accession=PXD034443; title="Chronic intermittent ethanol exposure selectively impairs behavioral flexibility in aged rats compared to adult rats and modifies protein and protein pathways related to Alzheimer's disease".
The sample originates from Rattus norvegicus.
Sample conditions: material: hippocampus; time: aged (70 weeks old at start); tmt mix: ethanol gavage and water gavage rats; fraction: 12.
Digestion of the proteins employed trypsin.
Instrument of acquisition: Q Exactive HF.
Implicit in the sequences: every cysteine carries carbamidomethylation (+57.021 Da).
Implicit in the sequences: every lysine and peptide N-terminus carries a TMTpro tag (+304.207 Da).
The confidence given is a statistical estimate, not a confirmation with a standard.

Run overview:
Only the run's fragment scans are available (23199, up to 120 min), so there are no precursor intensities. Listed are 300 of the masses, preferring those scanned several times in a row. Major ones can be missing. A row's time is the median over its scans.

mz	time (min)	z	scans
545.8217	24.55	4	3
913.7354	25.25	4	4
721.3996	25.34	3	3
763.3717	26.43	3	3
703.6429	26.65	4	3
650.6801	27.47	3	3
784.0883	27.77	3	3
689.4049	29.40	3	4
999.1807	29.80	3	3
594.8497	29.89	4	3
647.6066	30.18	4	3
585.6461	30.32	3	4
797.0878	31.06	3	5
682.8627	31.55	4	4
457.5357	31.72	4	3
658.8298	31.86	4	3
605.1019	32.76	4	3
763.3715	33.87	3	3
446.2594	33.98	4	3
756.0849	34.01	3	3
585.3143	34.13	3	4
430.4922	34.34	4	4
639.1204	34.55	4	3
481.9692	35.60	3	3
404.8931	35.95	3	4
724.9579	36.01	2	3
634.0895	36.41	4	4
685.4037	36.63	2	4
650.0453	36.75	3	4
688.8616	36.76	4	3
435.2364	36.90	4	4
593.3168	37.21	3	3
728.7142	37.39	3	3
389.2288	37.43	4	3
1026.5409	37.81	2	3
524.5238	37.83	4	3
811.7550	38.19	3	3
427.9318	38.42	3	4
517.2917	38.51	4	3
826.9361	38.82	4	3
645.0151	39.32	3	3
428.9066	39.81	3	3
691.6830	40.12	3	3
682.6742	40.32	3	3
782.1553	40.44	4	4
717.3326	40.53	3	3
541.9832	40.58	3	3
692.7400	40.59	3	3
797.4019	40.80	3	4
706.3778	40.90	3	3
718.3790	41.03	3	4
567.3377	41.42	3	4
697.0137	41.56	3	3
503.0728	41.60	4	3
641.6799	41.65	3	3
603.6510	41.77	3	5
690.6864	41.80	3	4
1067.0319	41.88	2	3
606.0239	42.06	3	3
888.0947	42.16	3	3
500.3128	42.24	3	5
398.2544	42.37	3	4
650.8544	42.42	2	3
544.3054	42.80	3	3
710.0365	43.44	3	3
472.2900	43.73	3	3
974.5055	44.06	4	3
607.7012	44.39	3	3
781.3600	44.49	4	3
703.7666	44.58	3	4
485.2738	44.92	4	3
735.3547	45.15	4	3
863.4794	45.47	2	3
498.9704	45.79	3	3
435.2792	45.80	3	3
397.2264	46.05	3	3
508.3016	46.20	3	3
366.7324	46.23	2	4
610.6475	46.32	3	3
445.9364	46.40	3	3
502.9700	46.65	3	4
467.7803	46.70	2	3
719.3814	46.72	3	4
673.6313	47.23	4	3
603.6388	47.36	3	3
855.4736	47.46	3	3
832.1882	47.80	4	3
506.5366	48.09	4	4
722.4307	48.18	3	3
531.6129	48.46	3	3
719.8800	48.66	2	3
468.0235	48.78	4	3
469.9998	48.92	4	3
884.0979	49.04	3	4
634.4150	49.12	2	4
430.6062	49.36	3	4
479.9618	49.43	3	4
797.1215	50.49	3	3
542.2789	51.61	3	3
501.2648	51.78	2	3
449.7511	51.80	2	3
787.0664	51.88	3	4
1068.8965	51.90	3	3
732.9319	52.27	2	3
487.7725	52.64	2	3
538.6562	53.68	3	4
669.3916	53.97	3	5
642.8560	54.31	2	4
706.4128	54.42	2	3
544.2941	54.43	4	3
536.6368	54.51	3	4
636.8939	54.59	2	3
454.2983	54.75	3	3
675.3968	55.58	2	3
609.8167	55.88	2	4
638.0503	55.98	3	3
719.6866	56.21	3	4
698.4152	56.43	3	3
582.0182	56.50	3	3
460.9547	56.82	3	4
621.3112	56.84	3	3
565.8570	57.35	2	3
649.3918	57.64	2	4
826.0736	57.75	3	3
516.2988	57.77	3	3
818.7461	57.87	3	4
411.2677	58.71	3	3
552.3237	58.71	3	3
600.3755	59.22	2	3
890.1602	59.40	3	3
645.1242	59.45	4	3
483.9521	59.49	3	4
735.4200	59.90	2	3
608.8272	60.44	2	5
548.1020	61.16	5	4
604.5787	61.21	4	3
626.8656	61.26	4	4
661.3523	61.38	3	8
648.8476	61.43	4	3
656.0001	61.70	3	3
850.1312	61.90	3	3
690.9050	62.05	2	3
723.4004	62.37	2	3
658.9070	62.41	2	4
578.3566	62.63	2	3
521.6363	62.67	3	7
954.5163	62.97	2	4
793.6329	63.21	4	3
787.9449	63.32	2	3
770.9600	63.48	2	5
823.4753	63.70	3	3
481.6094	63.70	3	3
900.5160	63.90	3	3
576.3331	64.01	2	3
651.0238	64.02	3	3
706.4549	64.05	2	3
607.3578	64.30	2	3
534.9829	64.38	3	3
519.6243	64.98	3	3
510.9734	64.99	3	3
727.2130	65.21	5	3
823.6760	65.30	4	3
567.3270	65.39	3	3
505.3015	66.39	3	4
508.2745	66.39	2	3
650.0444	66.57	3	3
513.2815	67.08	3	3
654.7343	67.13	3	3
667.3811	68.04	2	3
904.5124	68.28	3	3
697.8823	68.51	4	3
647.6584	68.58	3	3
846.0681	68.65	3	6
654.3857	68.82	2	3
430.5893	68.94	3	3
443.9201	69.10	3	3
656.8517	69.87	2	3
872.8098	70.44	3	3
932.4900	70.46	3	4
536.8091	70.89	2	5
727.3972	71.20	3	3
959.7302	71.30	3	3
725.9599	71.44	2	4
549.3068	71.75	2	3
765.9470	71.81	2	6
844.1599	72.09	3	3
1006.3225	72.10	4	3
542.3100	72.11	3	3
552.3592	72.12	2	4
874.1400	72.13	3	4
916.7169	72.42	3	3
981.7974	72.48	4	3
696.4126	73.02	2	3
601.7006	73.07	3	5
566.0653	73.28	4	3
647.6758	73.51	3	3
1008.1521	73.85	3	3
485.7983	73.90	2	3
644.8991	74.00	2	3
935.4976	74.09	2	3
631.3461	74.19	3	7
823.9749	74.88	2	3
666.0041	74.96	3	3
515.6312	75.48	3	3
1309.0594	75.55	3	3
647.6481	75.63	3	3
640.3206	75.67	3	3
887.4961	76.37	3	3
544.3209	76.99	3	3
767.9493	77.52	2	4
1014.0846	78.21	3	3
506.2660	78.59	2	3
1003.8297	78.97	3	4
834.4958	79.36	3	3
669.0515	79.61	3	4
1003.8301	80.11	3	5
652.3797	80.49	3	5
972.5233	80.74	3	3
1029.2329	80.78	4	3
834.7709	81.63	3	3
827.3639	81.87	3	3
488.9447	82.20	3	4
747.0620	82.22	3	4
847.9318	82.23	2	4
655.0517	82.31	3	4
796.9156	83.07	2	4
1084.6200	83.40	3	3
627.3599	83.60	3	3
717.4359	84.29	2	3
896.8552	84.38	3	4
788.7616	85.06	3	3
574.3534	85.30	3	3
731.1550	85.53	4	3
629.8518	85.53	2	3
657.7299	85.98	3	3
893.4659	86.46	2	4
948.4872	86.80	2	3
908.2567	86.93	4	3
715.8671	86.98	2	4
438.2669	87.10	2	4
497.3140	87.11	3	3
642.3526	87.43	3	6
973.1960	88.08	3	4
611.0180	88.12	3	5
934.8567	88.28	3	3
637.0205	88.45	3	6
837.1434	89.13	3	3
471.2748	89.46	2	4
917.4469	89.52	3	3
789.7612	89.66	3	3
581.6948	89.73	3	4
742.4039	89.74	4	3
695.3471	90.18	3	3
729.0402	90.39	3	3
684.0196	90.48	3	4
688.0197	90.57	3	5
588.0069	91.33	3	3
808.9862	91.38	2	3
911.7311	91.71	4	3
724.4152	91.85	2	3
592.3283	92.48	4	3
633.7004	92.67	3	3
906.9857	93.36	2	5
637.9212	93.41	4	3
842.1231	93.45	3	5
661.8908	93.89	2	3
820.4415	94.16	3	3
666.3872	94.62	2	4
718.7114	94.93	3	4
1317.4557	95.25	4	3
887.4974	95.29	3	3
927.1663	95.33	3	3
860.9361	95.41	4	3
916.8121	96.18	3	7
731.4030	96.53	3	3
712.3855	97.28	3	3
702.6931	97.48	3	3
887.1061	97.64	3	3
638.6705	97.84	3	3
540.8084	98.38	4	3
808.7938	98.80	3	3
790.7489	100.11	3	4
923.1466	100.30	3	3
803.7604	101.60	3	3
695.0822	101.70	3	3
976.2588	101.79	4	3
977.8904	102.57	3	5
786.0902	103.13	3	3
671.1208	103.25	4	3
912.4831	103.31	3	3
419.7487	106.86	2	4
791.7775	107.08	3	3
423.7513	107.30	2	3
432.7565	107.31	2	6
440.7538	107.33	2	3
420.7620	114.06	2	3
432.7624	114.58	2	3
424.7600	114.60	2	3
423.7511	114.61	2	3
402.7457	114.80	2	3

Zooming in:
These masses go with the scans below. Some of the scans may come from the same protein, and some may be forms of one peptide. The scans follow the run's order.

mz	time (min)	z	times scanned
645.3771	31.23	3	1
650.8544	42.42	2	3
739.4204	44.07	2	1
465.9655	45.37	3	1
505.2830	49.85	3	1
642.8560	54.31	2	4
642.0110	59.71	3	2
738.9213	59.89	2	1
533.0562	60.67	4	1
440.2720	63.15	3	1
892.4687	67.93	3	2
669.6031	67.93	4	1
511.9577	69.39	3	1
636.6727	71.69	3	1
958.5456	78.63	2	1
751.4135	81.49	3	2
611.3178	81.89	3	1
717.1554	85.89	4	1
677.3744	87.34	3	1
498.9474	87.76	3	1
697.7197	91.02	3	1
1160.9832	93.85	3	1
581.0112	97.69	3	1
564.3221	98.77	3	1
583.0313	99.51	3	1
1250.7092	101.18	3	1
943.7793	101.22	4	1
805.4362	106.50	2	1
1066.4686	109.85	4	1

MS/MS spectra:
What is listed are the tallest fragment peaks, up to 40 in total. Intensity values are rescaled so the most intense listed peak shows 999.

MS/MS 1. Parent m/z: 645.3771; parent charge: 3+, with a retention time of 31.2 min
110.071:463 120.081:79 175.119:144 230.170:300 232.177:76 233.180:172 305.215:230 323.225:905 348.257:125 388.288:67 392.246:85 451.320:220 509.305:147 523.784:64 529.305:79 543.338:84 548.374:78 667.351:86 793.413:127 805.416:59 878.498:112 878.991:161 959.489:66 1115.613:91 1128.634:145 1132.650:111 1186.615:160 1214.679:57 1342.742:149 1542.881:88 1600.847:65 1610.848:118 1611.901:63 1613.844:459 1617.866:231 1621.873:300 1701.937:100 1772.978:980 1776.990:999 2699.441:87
First choice: SHRNSSAVSPKR [45%] or something else [55%]
Source protein: BUD13 homolog (Bud13, Q4QQU1), if the peptide is right
Peak annotations: y1 +R 175.119, y11 1542.881, b1 +S 392.246, b2 +H 529.305, immonium H 110.071, cleaved tag 305.215

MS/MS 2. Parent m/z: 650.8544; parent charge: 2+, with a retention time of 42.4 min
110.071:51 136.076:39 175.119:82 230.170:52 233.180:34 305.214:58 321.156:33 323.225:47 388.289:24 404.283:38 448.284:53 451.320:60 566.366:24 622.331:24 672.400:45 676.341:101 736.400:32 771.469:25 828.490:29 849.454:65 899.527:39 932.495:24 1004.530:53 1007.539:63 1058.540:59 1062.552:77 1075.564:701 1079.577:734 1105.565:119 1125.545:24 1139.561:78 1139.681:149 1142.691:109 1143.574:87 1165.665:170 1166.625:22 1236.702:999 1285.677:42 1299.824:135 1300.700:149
First choice: M(ox)NLGVGAYR [90%]
Source protein: Aspartate aminotransferase, mitochondrial (Got2, P00507)
Peak annotations: y1 +R 175.119, y6 622.331, y8 +NL 849.454, b4 736.400, y2-NH3 321.156, b4-CH4SO 672.400, b5-CH4SO 771.469, b6-CH4SO 828.490, b7-CH4SO 899.527, parent 1300.700, immonium Y 136.076, cleaved tag 305.214

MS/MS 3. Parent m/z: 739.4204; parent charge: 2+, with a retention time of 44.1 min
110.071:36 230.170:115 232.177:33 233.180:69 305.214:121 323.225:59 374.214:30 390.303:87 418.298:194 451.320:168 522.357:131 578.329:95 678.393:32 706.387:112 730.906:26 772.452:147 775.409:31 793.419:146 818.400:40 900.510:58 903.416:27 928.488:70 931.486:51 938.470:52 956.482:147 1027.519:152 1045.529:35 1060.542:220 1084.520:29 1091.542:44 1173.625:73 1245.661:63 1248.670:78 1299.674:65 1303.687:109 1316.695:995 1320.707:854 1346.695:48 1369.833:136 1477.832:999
First choice: LCQSYAK [99%]
Source protein: Aspartate aminotransferase, mitochondrial (Got2, P00507)
Peak annotations: y1 +K 451.320, y2 +A 522.357, y4 +SY 772.452, y5 +Q 900.510, y6 +C 1060.542, b1 +L 418.298, b2 +C 578.329, b3 +Q 706.387, b4 +S 793.419, b5 +Y 956.482, b6 +A 1027.519, b4-H2O 775.409, b5-H2O 938.470, a1 390.303, a3 678.393, a5 928.488, parent-NH3 2+ 730.906, parent 1477.832, cleaved tag 305.214

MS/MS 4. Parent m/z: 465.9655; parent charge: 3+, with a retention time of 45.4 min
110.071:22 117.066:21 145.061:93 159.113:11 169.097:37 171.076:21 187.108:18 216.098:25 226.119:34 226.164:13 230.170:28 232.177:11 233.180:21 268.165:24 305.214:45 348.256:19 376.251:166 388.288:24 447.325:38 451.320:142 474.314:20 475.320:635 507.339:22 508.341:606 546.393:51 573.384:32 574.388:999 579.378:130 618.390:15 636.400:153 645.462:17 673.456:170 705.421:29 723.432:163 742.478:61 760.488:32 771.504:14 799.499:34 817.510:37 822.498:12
First choice: AVVVSGAGK [99%]
Source protein: Delta(3,5)-Delta(2,4)-dienoyl-CoA isomerase, mitochondrial (Ech1, Q62651)
Peak annotations: y1 +K 451.320, y1 2+ 226.164, y2 +G 508.341, y3 +A 579.378, y4 +G 636.400, y5 +S 723.432, y6 +V 822.498, b1 +A 376.251, b2 +V 475.320, b3 +V 574.388, b4 +V 673.456, b5 +S 760.488, b6 +G 817.510, y4-H2O 618.390, y5-H2O 705.421, b5-H2O 742.478, b6-H2O 799.499, a1 348.256, a2 447.325, a3 546.393, a4 645.462, int(SG-CO) 117.066, int(SG) 145.061, int(VS-CO) 159.113, int(VS-H2O) 169.097, int(VS) 187.108, int(SGA) 216.098, cleaved tag 305.214

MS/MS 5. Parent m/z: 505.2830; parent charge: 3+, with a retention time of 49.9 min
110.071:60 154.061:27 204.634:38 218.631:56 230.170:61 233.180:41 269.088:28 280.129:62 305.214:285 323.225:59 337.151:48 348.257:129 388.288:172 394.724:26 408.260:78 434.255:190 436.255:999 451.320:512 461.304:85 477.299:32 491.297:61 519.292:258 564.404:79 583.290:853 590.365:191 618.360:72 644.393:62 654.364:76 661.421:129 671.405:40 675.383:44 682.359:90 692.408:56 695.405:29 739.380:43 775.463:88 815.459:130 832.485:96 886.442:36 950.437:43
First choice: MM(ox)VGNN(-nh3)LK [70%] or something else [30%]
Source protein: Calcineurin subunit B type 1 (Ppp3r1, P63100) (or a close relative), if the peptide is right
Peak annotations: y1 +K 451.320, y2 +L 564.404, y3 +N(-nh3) 661.421, y4 +N 775.463, y5 +G 832.485, b1 +M 436.255, b2 +M(ox) 583.290, b3 +V 682.359, b4 +G 739.380, b6 +NN(-nh3) 950.437, y3-NH3 644.393, y5-NH3 815.459, b2-CH4SO 519.292, b3-CH4SO 618.360, b4-CH4SO 675.383, b6-CH4SO 886.442, a1 408.260, a3 654.364, int(GNN(-nh3)) 269.088, cleaved tag 305.214

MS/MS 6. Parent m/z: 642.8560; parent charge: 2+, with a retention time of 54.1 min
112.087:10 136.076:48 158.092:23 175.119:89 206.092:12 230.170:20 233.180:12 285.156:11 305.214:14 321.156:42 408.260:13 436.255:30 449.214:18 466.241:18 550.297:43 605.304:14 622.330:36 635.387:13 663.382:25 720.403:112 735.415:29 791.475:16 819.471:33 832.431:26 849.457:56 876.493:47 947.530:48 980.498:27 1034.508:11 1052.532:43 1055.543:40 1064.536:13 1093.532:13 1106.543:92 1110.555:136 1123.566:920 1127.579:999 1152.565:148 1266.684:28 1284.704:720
Relative to scan 2, this peptide measures about 16.00 Da lighter. The peaks in common include that scan's y1, y6 and y8. Shifted by that mass: that scan's b4 to 720.403.
First choice: MNLGVGAYR [99%]
Source protein: Aspartate aminotransferase, mitochondrial (Got2, P00507)
Peak annotations: y1 +R 175.119, y4 +GAY 466.241, y6 +GV 622.330, y7 +L 735.415, y8 +N 849.457, b1 +M 436.255, b2 +N 550.297, b3 +L 663.382, b4 +G 720.403, b5 +V 819.471, b6 +G 876.493, b7 +A 947.530, y1-NH3 158.092, y2-NH3 321.156, y4-NH3 449.214, y6-NH3 605.304, y8-NH3 832.431, a1 408.260, a3 635.387, a5 791.475, parent 1284.704, immonium R-NH3 112.087, immonium Y 136.076, cleaved tag 305.214

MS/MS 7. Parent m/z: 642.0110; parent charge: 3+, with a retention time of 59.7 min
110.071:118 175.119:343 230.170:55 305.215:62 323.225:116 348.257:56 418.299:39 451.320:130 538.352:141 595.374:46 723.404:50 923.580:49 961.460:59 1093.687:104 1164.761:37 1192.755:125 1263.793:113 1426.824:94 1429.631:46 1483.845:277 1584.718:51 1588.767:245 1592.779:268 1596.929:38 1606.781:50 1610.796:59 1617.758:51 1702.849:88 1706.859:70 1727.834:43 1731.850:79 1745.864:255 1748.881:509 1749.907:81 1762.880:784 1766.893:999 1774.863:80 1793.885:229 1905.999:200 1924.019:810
First choice: TMSVCVSPYSGK [85%] or something else [15%]
Source protein: Crystallin beta-gamma domain containing 3 (Crybg3, M0RDY6)
Peak annotations: y1 +K 451.320, y3 +SG 595.374, b4 723.404, parent 1924.019, cleaved tag 305.215

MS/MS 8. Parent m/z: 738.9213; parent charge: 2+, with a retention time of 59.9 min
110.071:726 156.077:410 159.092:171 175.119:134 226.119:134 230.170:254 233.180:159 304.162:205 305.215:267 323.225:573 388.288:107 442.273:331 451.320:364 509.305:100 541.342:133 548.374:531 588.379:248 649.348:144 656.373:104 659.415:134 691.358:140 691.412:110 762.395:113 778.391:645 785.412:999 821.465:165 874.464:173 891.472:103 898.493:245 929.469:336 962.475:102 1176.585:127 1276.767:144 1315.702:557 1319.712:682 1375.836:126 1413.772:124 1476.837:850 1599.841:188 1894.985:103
First choice: GFFGSEPK [99%]
Source protein: Transmembrane protein adipocyte-associated 1 (Tpra1, Q791F6)
Peak annotations: y1 +K 451.320, y2 +P 548.374, y5 +GSE 821.465, b2 +GF 509.305, b3 +F 656.373, b6 +GSE 929.469, parent 1476.837, cleaved tag 305.215

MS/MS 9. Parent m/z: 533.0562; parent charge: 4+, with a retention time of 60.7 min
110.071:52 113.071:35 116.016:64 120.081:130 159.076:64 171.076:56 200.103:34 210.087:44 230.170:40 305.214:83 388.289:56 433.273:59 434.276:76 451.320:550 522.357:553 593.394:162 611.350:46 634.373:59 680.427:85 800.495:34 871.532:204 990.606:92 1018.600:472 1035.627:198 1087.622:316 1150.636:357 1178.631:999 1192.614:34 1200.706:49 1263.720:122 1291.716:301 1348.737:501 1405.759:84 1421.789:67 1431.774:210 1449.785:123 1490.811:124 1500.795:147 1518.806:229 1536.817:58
First choice: REPLAFCLGTSAAK [99%]
Source protein: Long-chain fatty acid transport protein 1 (Slc27a1, P97849)
Peak annotations: y1 +K 451.320, y2 +A 522.357, y3 +A 593.394, y4 +S 680.427, b4 800.495, b5 +A 871.532, b6 +F 1018.600, b7 +C 1178.631, b8 +L 1291.716, b9 +G 1348.737, b10 +T 1449.785, b11 +S 1536.817, b10-H2O 1431.774, b11-H2O 1518.806, a6 990.606, a7 1150.636, a8 1263.720, a10 1421.789, int(GT) 159.076, immonium F 120.081, cleaved tag 305.214

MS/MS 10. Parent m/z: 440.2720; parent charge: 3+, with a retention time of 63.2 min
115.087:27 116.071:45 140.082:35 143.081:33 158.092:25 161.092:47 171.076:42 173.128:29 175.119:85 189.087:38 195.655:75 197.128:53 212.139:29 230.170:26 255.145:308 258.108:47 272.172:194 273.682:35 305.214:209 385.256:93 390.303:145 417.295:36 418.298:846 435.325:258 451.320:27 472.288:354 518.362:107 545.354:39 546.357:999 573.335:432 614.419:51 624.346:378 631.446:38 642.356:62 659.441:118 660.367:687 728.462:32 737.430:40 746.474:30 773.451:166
First choice: LQISTSLPR [99%]
Source protein: Trafficking protein particle complex subunit 9 (Trappc9, E9PU02)
Peak annotations: y1 +R 175.119, y2 +P 272.172, y3 +L 385.256, y4 +S 472.288, y5 +T 573.335, y6 +S 660.367, y7 +I 773.451, b1 +L 418.298, b2 +Q 546.357, b3 +I 659.441, b4 +S 746.474, y1-NH3 158.092, y2-NH3 255.145, y6-H2O 642.356, b4-H2O 728.462, a1 390.303, a2 518.362, a3 631.446, int(ST-CO) 161.092, int(ST-H2O) 171.076, int(ST) 189.087, cleaved tag 305.214

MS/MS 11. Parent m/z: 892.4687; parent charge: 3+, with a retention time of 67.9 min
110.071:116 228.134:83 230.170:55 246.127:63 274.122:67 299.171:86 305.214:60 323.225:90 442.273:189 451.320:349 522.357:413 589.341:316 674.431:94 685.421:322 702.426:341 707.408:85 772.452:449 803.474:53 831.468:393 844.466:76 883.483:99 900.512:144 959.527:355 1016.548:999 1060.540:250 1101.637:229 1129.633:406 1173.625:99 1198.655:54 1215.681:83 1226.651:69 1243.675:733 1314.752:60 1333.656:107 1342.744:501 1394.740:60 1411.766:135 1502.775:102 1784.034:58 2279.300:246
Relative to scan 3, this peptide measures about 1197.56 Da heavier. Recurring here: that scan's y1, y2, y4, y5 and y6.
First choice: HFIEQGINVCLCQSYAK [99%]
Source protein: Aspartate aminotransferase, mitochondrial (Got2, P00507)
Peak annotations: y1 +K 451.320, y2 +A 522.357, y3 +Y 685.421, y4 +S 772.452, y5 +Q 900.512, y6 +C 1060.540, y7 +L 1173.625, y8 +C 1333.656, b1 +H 442.273, b2 +F 589.341, b3 +I 702.426, b4 +E 831.468, b5 +Q 959.527, b6 +G 1016.548, b7 +I 1129.633, b8 +N 1243.675, b9 +V 1342.744, b10 +C 1502.775, y5-NH3 883.483, b8-NH3 1226.651, a3 674.431, a4 803.474, a7 1101.637, a8 1215.681, a9 1314.752, int(IN) 228.134, int(CL-CO) 246.127, int(CL) 274.122, int(QGI) 299.171, immonium H 110.071, cleaved tag 305.214

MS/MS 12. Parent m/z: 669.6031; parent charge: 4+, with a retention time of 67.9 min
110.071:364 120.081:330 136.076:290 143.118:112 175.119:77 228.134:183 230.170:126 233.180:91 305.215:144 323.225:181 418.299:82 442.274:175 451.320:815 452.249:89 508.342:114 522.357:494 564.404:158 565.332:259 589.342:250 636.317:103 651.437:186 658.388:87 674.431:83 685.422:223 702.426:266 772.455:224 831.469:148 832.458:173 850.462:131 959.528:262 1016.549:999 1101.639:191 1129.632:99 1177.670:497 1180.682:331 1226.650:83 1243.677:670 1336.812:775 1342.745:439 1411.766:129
Same neutral mass as scan 11, in a different charge state and at about the same time. Shared peaks include that scan's b6, b7, b8, b9, y1, y2, y3 and y4.
First choice: HFIEQGINVCLCQSYAK [99%]
Source protein: Aspartate aminotransferase, mitochondrial (Got2, P00507)
Peak annotations: y1 +K 451.320, y2 +A 522.357, y3 +Y 685.422, y4 +S 772.455, b1 +H 442.274, b2 +F 589.342, b3 +I 702.426, b4 +E 831.469, b5 +Q 959.528, b6 +G 1016.549, b7 +I 1129.632, b8 +N 1243.677, b9 +V 1342.745, b8-NH3 1226.650, a3 674.431, a7 1101.639, int(IN) 228.134, immonium H 110.071, immonium F 120.081, immonium Y 136.076, cleaved tag 305.215

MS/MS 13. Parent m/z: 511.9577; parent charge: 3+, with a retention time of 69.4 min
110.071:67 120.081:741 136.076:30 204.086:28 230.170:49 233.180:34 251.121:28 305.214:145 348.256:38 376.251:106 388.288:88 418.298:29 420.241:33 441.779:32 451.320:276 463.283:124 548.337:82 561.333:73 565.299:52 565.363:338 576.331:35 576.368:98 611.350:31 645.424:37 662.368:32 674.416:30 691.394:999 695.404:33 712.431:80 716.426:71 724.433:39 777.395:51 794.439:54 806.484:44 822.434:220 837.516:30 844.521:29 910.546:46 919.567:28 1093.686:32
First choice: ASLDMFNK [99%]
Source protein: Hydroxymethylglutaryl-CoA synthase, mitochondrial (Hmgcs2, P22791)
Peak annotations: y1 +K 451.320, y2 +N 565.363, y3 +F 712.431, b1 +A 376.251, b2 +S 463.283, b3 +L 576.368, b4 +D 691.394, b5 +M 822.434, y2-NH3 548.337, y3-NH3 695.404, a1 348.256, a5 794.439, immonium F 120.081, cleaved tag 305.214

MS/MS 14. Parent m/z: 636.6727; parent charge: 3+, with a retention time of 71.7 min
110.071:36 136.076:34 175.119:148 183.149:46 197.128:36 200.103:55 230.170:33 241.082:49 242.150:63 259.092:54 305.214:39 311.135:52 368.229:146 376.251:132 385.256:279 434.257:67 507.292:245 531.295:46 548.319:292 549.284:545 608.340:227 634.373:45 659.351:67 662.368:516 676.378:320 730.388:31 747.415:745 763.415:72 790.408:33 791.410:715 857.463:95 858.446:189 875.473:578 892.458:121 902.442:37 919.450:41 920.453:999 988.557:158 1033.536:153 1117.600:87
First choice: EDLEELQAQYPIR [99%]
Source protein: NADH-cytochrome b5 reductase 1 (Cyb5r1, Q5EB81)
Peak annotations: y1 +R 175.119, y3 +PI 385.256, y4 +Y 548.319, y5 +Q 676.378, y6 +A 747.415, y7 +Q 875.473, y8 +L 988.557, y9 +E 1117.600, b1 +E 434.257, b2 +D 549.284, b3 +L 662.368, b4 +E 791.410, b5 +E 920.453, b6 +L 1033.536, y3-NH3 368.229, y4-NH3 531.295, y5-NH3 659.351, y6-NH3 730.388, y7-NH3 858.446, b5-H2O 902.442, a3 634.373, a4 763.415, a5 892.458, int(QA) 200.103, int(EE-H2O) 241.082, int(LQ) 242.150, int(EE) 259.092, immonium Y 136.076, cleaved tag 305.214

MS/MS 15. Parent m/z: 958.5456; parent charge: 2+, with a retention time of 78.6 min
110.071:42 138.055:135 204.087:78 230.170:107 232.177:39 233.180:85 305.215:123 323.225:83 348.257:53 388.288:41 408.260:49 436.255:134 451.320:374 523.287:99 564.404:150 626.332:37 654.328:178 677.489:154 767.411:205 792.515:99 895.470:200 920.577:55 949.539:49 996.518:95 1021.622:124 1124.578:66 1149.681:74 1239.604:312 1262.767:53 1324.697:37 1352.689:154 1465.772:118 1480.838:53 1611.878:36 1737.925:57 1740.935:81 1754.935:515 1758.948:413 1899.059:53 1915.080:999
First choice: MSMLQTQDIIK [99%]
Source protein: Delta(3,5)-Delta(2,4)-dienoyl-CoA isomerase, mitochondrial (Ech1, Q62651)
Peak annotations: y1 +K 451.320, y2 +I 564.404, y3 +I 677.489, y4 +D 792.515, y5 +Q 920.577, y6 +T 1021.622, y7 +Q 1149.681, y8 +L 1262.767, y10 +SM 1480.838, b1 +M 436.255, b2 +S 523.287, b3 +M 654.328, b4 +L 767.411, b5 +Q 895.470, b6 +T 996.518, b7 +Q 1124.578, b8 +D 1239.604, b9 +I 1352.689, b10 +I 1465.772, a1 408.260, a3 626.332, a9 1324.697, parent-H2O 2+ 949.539, cleaved tag 305.215

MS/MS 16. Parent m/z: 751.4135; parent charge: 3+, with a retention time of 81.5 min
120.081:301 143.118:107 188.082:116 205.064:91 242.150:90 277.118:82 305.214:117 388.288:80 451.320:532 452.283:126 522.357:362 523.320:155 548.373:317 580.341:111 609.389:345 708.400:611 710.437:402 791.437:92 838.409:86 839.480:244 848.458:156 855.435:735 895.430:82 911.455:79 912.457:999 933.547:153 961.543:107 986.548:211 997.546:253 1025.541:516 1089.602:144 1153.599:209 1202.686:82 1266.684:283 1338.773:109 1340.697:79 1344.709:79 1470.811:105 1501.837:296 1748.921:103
First choice: FAGQM(ox)GIQLFETSAK [99%]
Source protein: Ras-related protein Rab-35 (Rab35, Q5U316)
Peak annotations: y1 +K 451.320, y2 +A 522.357, y3 +S 609.389, y4 +T 710.437, y5 +E 839.480, y6 +F 986.548, b1 +F 452.283, b2 +A 523.320, b3 +G 580.341, b4 +Q 708.400, b5 +M(ox) 855.435, b6 +G 912.457, b7 +I 1025.541, b8 +Q 1153.599, b9 +L 1266.684, b5-CH4SO 791.437, b5-NH3 838.409, b6-CH4SO 848.458, b6-NH3 895.430, b7-CH4SO 961.543, b8-CH4SO 1089.602, b9-CH4SO 1202.686, a7 997.546, int(M(ox)G) 205.064, int(IQ) 242.150, int(FE) 277.118, immonium F 120.081, cleaved tag 305.214

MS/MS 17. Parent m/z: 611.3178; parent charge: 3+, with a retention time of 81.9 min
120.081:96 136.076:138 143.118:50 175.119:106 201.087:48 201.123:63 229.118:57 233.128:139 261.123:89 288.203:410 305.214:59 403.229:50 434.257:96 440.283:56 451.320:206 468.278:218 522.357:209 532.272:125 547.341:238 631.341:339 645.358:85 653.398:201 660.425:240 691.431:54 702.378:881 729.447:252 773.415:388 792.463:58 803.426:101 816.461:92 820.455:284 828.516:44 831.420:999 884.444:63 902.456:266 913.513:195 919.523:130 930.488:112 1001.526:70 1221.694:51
First choice: YYAEVEAGIEDLR [99%]
Source protein: Exocyst complex component 2 (Exoc2, O54921)
Peak annotations: y1 +R 175.119, y2 +L 288.203, y3 +D 403.229, y4 +E 532.272, y5 +I 645.358, y7 +AG 773.415, y8 +E 902.456, y9 +V 1001.526, b1 +Y 468.278, b2 +Y 631.341, b3 +A 702.378, b4 +E 831.420, b5 +V 930.488, y8-H2O 884.444, a1 440.283, a4 803.426, int(AE) 201.087, int(EV-CO) 201.123, int(EV) 229.118, immonium Y 136.076, cleaved tag 305.214

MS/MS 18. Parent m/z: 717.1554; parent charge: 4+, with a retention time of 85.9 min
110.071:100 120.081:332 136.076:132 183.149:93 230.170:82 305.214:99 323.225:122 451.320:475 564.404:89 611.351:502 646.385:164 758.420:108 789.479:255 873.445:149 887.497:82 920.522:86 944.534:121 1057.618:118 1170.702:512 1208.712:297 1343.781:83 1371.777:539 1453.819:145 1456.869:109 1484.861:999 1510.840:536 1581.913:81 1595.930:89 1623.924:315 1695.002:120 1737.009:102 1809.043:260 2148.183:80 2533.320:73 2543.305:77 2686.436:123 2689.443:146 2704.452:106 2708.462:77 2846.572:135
First choice: NLDKEYLPIGGLADFCK [99%]
Source protein: Aspartate aminotransferase, mitochondrial (Got2, P00507)
Peak annotations: y1 +K 451.320, y2 +C 611.351, y3 +F 758.420, y4 +D 873.445, b5 1208.712, b6 +Y 1371.777, b7 +L 1484.861, b8 +P 1581.913, b9 +I 1695.002, b11 +GG 1809.043, a6 1343.781, a7 1456.869, immonium F 120.081, immonium Y 136.076, cleaved tag 305.214

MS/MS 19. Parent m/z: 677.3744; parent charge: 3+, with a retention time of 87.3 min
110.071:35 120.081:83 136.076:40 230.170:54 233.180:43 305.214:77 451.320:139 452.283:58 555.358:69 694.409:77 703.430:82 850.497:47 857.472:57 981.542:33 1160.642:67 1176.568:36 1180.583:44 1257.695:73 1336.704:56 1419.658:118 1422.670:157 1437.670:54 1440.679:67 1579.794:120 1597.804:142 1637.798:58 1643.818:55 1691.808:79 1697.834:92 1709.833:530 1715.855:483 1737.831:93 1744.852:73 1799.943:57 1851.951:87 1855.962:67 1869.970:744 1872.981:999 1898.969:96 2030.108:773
First choice: unknown

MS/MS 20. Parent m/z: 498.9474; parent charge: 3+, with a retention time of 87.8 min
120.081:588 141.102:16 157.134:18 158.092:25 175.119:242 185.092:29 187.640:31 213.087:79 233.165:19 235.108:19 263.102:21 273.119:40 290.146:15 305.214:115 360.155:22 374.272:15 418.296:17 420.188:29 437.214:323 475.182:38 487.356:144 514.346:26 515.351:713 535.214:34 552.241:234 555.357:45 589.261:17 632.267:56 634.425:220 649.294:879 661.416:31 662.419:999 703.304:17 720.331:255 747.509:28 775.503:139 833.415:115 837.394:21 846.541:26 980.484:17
First choice: PLFLAPDFDR [99%]
Source protein: Very-long-chain (3R)-3-hydroxyacyl-CoA dehydratase (Hacd3, A6J5D7)
Peak annotations: y1 +R 175.119, y2 +D 290.146, y3 +F 437.214, y4 +D 552.241, y5 +P 649.294, y6 +A 720.331, y7 +L 833.415, y8 +F 980.484, b2 +PL 515.351, b3 +F 662.419, b4 +L 775.503, b5 +A 846.541, y1-NH3 158.092, y2-NH3 273.119, y3-NH3 420.188, y4-NH3 535.214, y5-NH3 632.267, y6-NH3 703.304, a1 374.272, a2 487.356, a3 634.425, a4 747.509, int(PD-CO) 185.092, int(PD) 213.087, int(DF-CO) 235.108, int(DF) 263.102, int(PDF) 360.155, int(PDFD) 475.182, immonium F 120.081, cleaved tag 305.214

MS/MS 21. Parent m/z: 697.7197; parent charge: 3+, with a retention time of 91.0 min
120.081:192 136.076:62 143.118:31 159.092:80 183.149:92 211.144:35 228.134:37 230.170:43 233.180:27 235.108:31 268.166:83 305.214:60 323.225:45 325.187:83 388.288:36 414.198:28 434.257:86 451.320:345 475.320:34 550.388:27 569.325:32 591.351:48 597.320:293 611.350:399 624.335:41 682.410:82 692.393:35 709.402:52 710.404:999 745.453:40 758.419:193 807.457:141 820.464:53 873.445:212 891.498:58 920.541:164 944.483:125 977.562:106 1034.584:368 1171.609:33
Compared with scan 18, the neutral mass is about 774.46 Da lighter. The peaks in common include that scan's y1, y2, y3 and y4. Moved by the same mass: scan 18's b5 to 434.257 (b1 here), b6 to 597.320 (b2 here), b7 to 710.404 (b3 here), b8 to 807.457 (b4 here), b9 to 920.541 (b5 here).
First choice: EYLPIGGLADFCK [99%]
Source protein: Aspartate aminotransferase, mitochondrial (Got2, P00507)
Peak annotations: y1 +K 451.320, y2 +C 611.350, y3 +F 758.419, y4 +D 873.445, y5 +A 944.483, y8 +GGL 1171.609, b1 +E 434.257, b2 +Y 597.320, b3 +L 710.404, b4 +P 807.457, b5 +I 920.541, b6 +G 977.562, b7 +G 1034.584, b3-H2O 692.393, a2 569.325, a3 682.410, int(LP-CO) 183.149, int(LP) 211.144, int(IGG) 228.134, int(PIG) 268.166, int(PIGG) 325.187, immonium F 120.081, immonium Y 136.076, cleaved tag 305.214

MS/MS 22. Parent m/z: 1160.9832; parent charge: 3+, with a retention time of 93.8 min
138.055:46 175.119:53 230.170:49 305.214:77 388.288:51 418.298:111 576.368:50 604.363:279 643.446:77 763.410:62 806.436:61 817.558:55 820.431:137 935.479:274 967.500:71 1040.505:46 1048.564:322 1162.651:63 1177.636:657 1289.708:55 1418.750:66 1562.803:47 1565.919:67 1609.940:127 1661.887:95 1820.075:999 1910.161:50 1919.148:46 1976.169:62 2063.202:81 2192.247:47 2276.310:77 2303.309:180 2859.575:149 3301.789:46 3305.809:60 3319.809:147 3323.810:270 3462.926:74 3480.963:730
First choice: IGEW(ox)ELIQESGVPLKPLFGPGYTGIR [90%]
Source protein: Ubiquitin carboxyl-terminal hydrolase (Usp5, A6ILL7)
Peak annotations: y1 +R 175.119, y7 763.410, y8 +G 820.431, y9 +F 967.500, y11 +PL 1177.636, y12 +K 1609.940, y14 +PL 1820.075, y15 +V 1919.148, y16 +G 1976.169, y17 +S 2063.202, y18 +E 2192.247, b1 +I 418.298, b3 +GE 604.363, b4 +W(ox) 806.436, b5 +E 935.479, b6 +L 1048.564, b8 +IQ 1289.708, b9 +E 1418.750, b11 +SG 1562.803, y23-H2O 2859.575, a3 576.368, int(PLK) 643.446, cleaved tag 305.214

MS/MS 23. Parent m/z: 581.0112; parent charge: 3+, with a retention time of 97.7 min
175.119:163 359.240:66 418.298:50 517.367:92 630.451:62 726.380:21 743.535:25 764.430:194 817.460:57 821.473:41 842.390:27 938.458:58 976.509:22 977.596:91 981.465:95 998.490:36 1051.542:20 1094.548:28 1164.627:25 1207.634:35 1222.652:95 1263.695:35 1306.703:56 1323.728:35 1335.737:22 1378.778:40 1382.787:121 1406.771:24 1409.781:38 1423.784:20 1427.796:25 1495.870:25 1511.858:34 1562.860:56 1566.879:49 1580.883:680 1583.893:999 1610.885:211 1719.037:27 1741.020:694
First choice: IVILPDYLEIAR with a sodium ion in place of a proton (+21.982 Da) (unlocalised) [90%]
Source protein: Ubiquitin carboxyl-terminal hydrolase (Usp5, A6ILL7)
Peak annotations: y1 +R 175.119, y3 +IA 359.240, y6 +YLE 764.430, y8 +PD(na) 998.490, y11 +VIL 1323.728, b1 +I 418.298, b2 +V 517.367, b3 +I 630.451, b4 +L 743.535, b6 +PD(na) 977.596, b9 +YLE 1382.787, b10 +I 1495.870, y8-NH3 981.465, y9-NH3 1094.548, y10-NH3 1207.634, y11-NH3 1306.703, parent 1741.020

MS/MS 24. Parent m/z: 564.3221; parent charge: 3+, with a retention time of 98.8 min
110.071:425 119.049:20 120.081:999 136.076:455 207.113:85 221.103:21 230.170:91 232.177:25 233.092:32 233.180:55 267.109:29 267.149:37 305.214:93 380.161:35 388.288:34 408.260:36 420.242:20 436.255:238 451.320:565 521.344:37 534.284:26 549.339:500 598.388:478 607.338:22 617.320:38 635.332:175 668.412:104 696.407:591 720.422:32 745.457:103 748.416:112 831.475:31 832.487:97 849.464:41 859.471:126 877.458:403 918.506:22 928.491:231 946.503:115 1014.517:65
First choice: MLFYSFFK [99%]
Source protein: U6 snRNA-associated Sm-like protein LSm2 (Lsm2, A6KTP6)
Peak annotations: y1 +K 451.320, y2 +F 598.388, y3 +F 745.457, y4 +S 832.487, b1 +M 436.255, b2 +L 549.339, b3 +F 696.407, b4 +Y 859.471, b5 +S 946.503, b5-H2O 928.491, a1 408.260, a2 521.344, a3 668.412, a4 831.475, a5 918.506, immonium F 120.081, immonium Y 136.076, cleaved tag 305.214

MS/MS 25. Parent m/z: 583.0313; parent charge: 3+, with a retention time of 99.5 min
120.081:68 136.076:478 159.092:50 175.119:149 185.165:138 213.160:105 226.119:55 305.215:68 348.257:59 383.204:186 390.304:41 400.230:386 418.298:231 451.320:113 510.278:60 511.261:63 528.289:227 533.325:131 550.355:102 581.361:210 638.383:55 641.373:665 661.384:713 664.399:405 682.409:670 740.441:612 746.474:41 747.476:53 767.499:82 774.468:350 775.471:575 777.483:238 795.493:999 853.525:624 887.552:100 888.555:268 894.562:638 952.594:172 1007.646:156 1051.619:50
First choice: LYTLVLVLQPQR [99%]
Source protein: Oxidized purine nucleoside triphosphate hydrolase (Nudt1, P53369)
Peak annotations: y1 +R 175.119, y3 +PQ 400.230, y4 +Q 528.289, y5 +L 641.373, y6 +V 740.441, y7 +L 853.525, y8 +V 952.594, b1 +L 418.298, b2 +Y 581.361, b3 +T 682.409, b4 +L 795.493, b5 +V 894.562, b6 +L 1007.646, y3-NH3 383.204, y4-H2O 510.278, y4-NH3 511.261, b3-H2O 664.399, b4-H2O 777.483, a1 390.304, a4 767.499, int(LV-CO) 185.165, int(LV) 213.160, int(QP) 226.119, immonium Y 136.076, cleaved tag 305.215

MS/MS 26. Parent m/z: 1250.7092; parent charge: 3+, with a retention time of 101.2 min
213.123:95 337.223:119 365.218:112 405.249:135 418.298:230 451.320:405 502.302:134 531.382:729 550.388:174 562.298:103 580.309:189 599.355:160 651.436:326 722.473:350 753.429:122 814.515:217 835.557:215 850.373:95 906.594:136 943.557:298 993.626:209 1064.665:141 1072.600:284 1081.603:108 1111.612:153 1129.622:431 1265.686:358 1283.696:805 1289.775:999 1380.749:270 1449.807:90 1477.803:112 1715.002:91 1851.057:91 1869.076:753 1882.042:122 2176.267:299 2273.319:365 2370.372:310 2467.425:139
First choice: LLPWEEGPGPPPPPLPGPLSQPQASALATVK [99%]
Source protein: SH3 and multiple ankyrin repeat domains protein 1 (Shank1, Q9WV48)
Peak annotations: y1 +K 451.320, y2 +V 550.388, y3 +T 651.436, y4 +A 722.473, y5 +L 835.557, y6 +A 906.594, y7 +S 993.626, y8 +A 1064.665, y10 +PQ 1289.775, y14 1715.002, y16 +PG 1869.076, y19 +PPL 2176.267, y20 +P 2273.319, y21 +P 2370.372, y22 +P 2467.425, b1 +L 418.298, b2 +L 531.382, b4 +PW 814.515, b5 +E 943.557, b6 +E 1072.600, b7 +G 1129.622, b9 +PG 1283.696, b10 +P 1380.749, b11 +P 1477.803, b15 1882.042, y16-H2O 1851.057, b7-H2O 1111.612, b9-H2O 1265.686, a11 1449.807, int(PLPG) 365.218, int(PPPL) 405.249, int(PPPPL) 502.302, int(PGPLSQ) 580.309, int(PPPPPL) 599.355

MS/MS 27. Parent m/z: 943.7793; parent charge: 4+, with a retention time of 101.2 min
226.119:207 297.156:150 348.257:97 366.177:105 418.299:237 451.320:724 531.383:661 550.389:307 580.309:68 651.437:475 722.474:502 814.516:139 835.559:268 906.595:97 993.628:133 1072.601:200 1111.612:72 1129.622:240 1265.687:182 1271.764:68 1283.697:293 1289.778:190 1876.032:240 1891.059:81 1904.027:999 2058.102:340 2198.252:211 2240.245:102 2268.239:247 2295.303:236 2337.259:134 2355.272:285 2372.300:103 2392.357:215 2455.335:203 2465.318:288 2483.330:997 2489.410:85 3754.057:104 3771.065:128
First choice: none found

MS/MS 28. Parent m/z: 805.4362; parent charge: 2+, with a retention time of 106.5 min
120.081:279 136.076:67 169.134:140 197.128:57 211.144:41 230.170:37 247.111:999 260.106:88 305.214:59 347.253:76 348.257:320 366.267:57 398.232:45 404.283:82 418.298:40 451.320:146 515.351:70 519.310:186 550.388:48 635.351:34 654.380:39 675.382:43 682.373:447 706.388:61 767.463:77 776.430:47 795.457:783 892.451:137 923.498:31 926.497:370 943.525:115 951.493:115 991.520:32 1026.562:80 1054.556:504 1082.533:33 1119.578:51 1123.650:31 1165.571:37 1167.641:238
First choice: VDYIMQLPVPM [99%]
Source protein: Ubiquitin carboxyl-terminal hydrolase (Usp5, A6ILL7)
Peak annotations: y2 +PM 247.111, b1 +V 404.283, b2 +D 519.310, b3 +Y 682.373, b4 +I 795.457, b5 +M 926.497, b6 +Q 1054.556, b7 +L 1167.641, a3 654.380, a4 767.463, a6 1026.562, int(PV-CO) 169.134, int(PV) 197.128, int(LP) 211.144, int(MQ) 260.106, immonium Y 136.076, cleaved tag 305.214

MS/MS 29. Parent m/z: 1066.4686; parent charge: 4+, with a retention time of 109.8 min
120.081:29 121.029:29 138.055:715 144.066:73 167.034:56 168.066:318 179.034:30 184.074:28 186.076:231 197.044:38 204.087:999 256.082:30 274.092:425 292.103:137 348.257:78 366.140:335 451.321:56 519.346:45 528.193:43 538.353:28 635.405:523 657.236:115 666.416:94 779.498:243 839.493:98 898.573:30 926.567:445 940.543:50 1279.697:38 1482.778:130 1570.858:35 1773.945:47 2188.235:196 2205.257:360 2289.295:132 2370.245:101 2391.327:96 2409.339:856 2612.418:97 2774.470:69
First choice: unidentified

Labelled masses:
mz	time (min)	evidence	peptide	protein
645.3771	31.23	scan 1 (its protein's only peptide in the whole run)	SHRNSSAVSPKR (only a guess)	Bud13, if the peptide is right (rests on one peptide)
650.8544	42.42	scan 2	M(ox)NLGVGAYR	Got2
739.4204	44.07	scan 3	LCQSYAK	Got2
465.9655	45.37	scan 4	AVVVSGAGK	Ech1
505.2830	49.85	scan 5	MM(ox)VGNN(-nh3)LK (uncertain)	Ppp3r1 (or a close relative), if the peptide is right
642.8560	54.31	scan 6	MNLGVGAYR	Got2
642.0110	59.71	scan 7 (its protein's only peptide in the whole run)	TMSVCVSPYSGK	Crybg3 (rests on one peptide)
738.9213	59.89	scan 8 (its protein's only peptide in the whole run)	GFFGSEPK	Tpra1 (rests on one peptide)
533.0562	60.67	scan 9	REPLAFCLGTSAAK	Slc27a1
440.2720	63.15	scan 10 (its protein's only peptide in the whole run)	LQISTSLPR	Trappc9 (rests on one peptide)
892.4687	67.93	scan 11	HFIEQGINVCLCQSYAK	Got2
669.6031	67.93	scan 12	HFIEQGINVCLCQSYAK	Got2
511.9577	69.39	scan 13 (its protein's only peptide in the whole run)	ASLDMFNK	Hmgcs2 (rests on one peptide)
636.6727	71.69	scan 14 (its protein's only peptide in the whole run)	EDLEELQAQYPIR	Cyb5r1 (rests on one peptide)
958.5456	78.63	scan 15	MSMLQTQDIIK	Ech1
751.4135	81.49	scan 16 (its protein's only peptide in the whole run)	FAGQM(ox)GIQLFETSAK	Rab35 (rests on one peptide)
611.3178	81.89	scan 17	YYAEVEAGIEDLR	Exoc2
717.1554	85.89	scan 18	NLDKEYLPIGGLADFCK	Got2
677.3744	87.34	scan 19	unknown	-
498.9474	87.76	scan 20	PLFLAPDFDR	Hacd3
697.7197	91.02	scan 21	EYLPIGGLADFCK	Got2
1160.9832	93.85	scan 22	IGEW(ox)ELIQESGVPLKPLFGPGYTGIR	Usp5
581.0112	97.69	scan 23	IVILPDYLEIAR with a sodium ion in place of a proton (+21.982 Da) (unlocalised)	Usp5
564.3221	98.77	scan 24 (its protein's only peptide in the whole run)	MLFYSFFK	Lsm2 (rests on one peptide)
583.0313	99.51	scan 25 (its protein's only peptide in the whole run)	LYTLVLVLQPQR	Nudt1 (rests on one peptide)
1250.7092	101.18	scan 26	LLPWEEGPGPPPPPLPGPLSQPQASALATVK	Shank1
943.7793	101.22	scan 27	unknown	-
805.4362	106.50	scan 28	VDYIMQLPVPM	Usp5
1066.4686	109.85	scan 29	unknown	-

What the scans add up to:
- Scans 2, 3, 6, 11, 12, 18 and 21: 5 peptides of Aspartate aminotransferase, mitochondrial (Got2, P00507). These scans cover residues 60-68, 91-107 and 263-279 of its 430 residues.
- Scans 4 and 15: 2 peptides of Delta(3,5)-Delta(2,4)-dienoyl-CoA isomerase, mitochondrial (Ech1, Q62651). These scans cover residues 103-111 and 298-308 of its 327 residues.
- Scans 22, 23 and 28: 3 peptides of Ubiquitin carboxyl-terminal hydrolase (Usp5, A6ILL7). These scans cover residues 122-133, 304-329 and 483-493 of its 858 residues.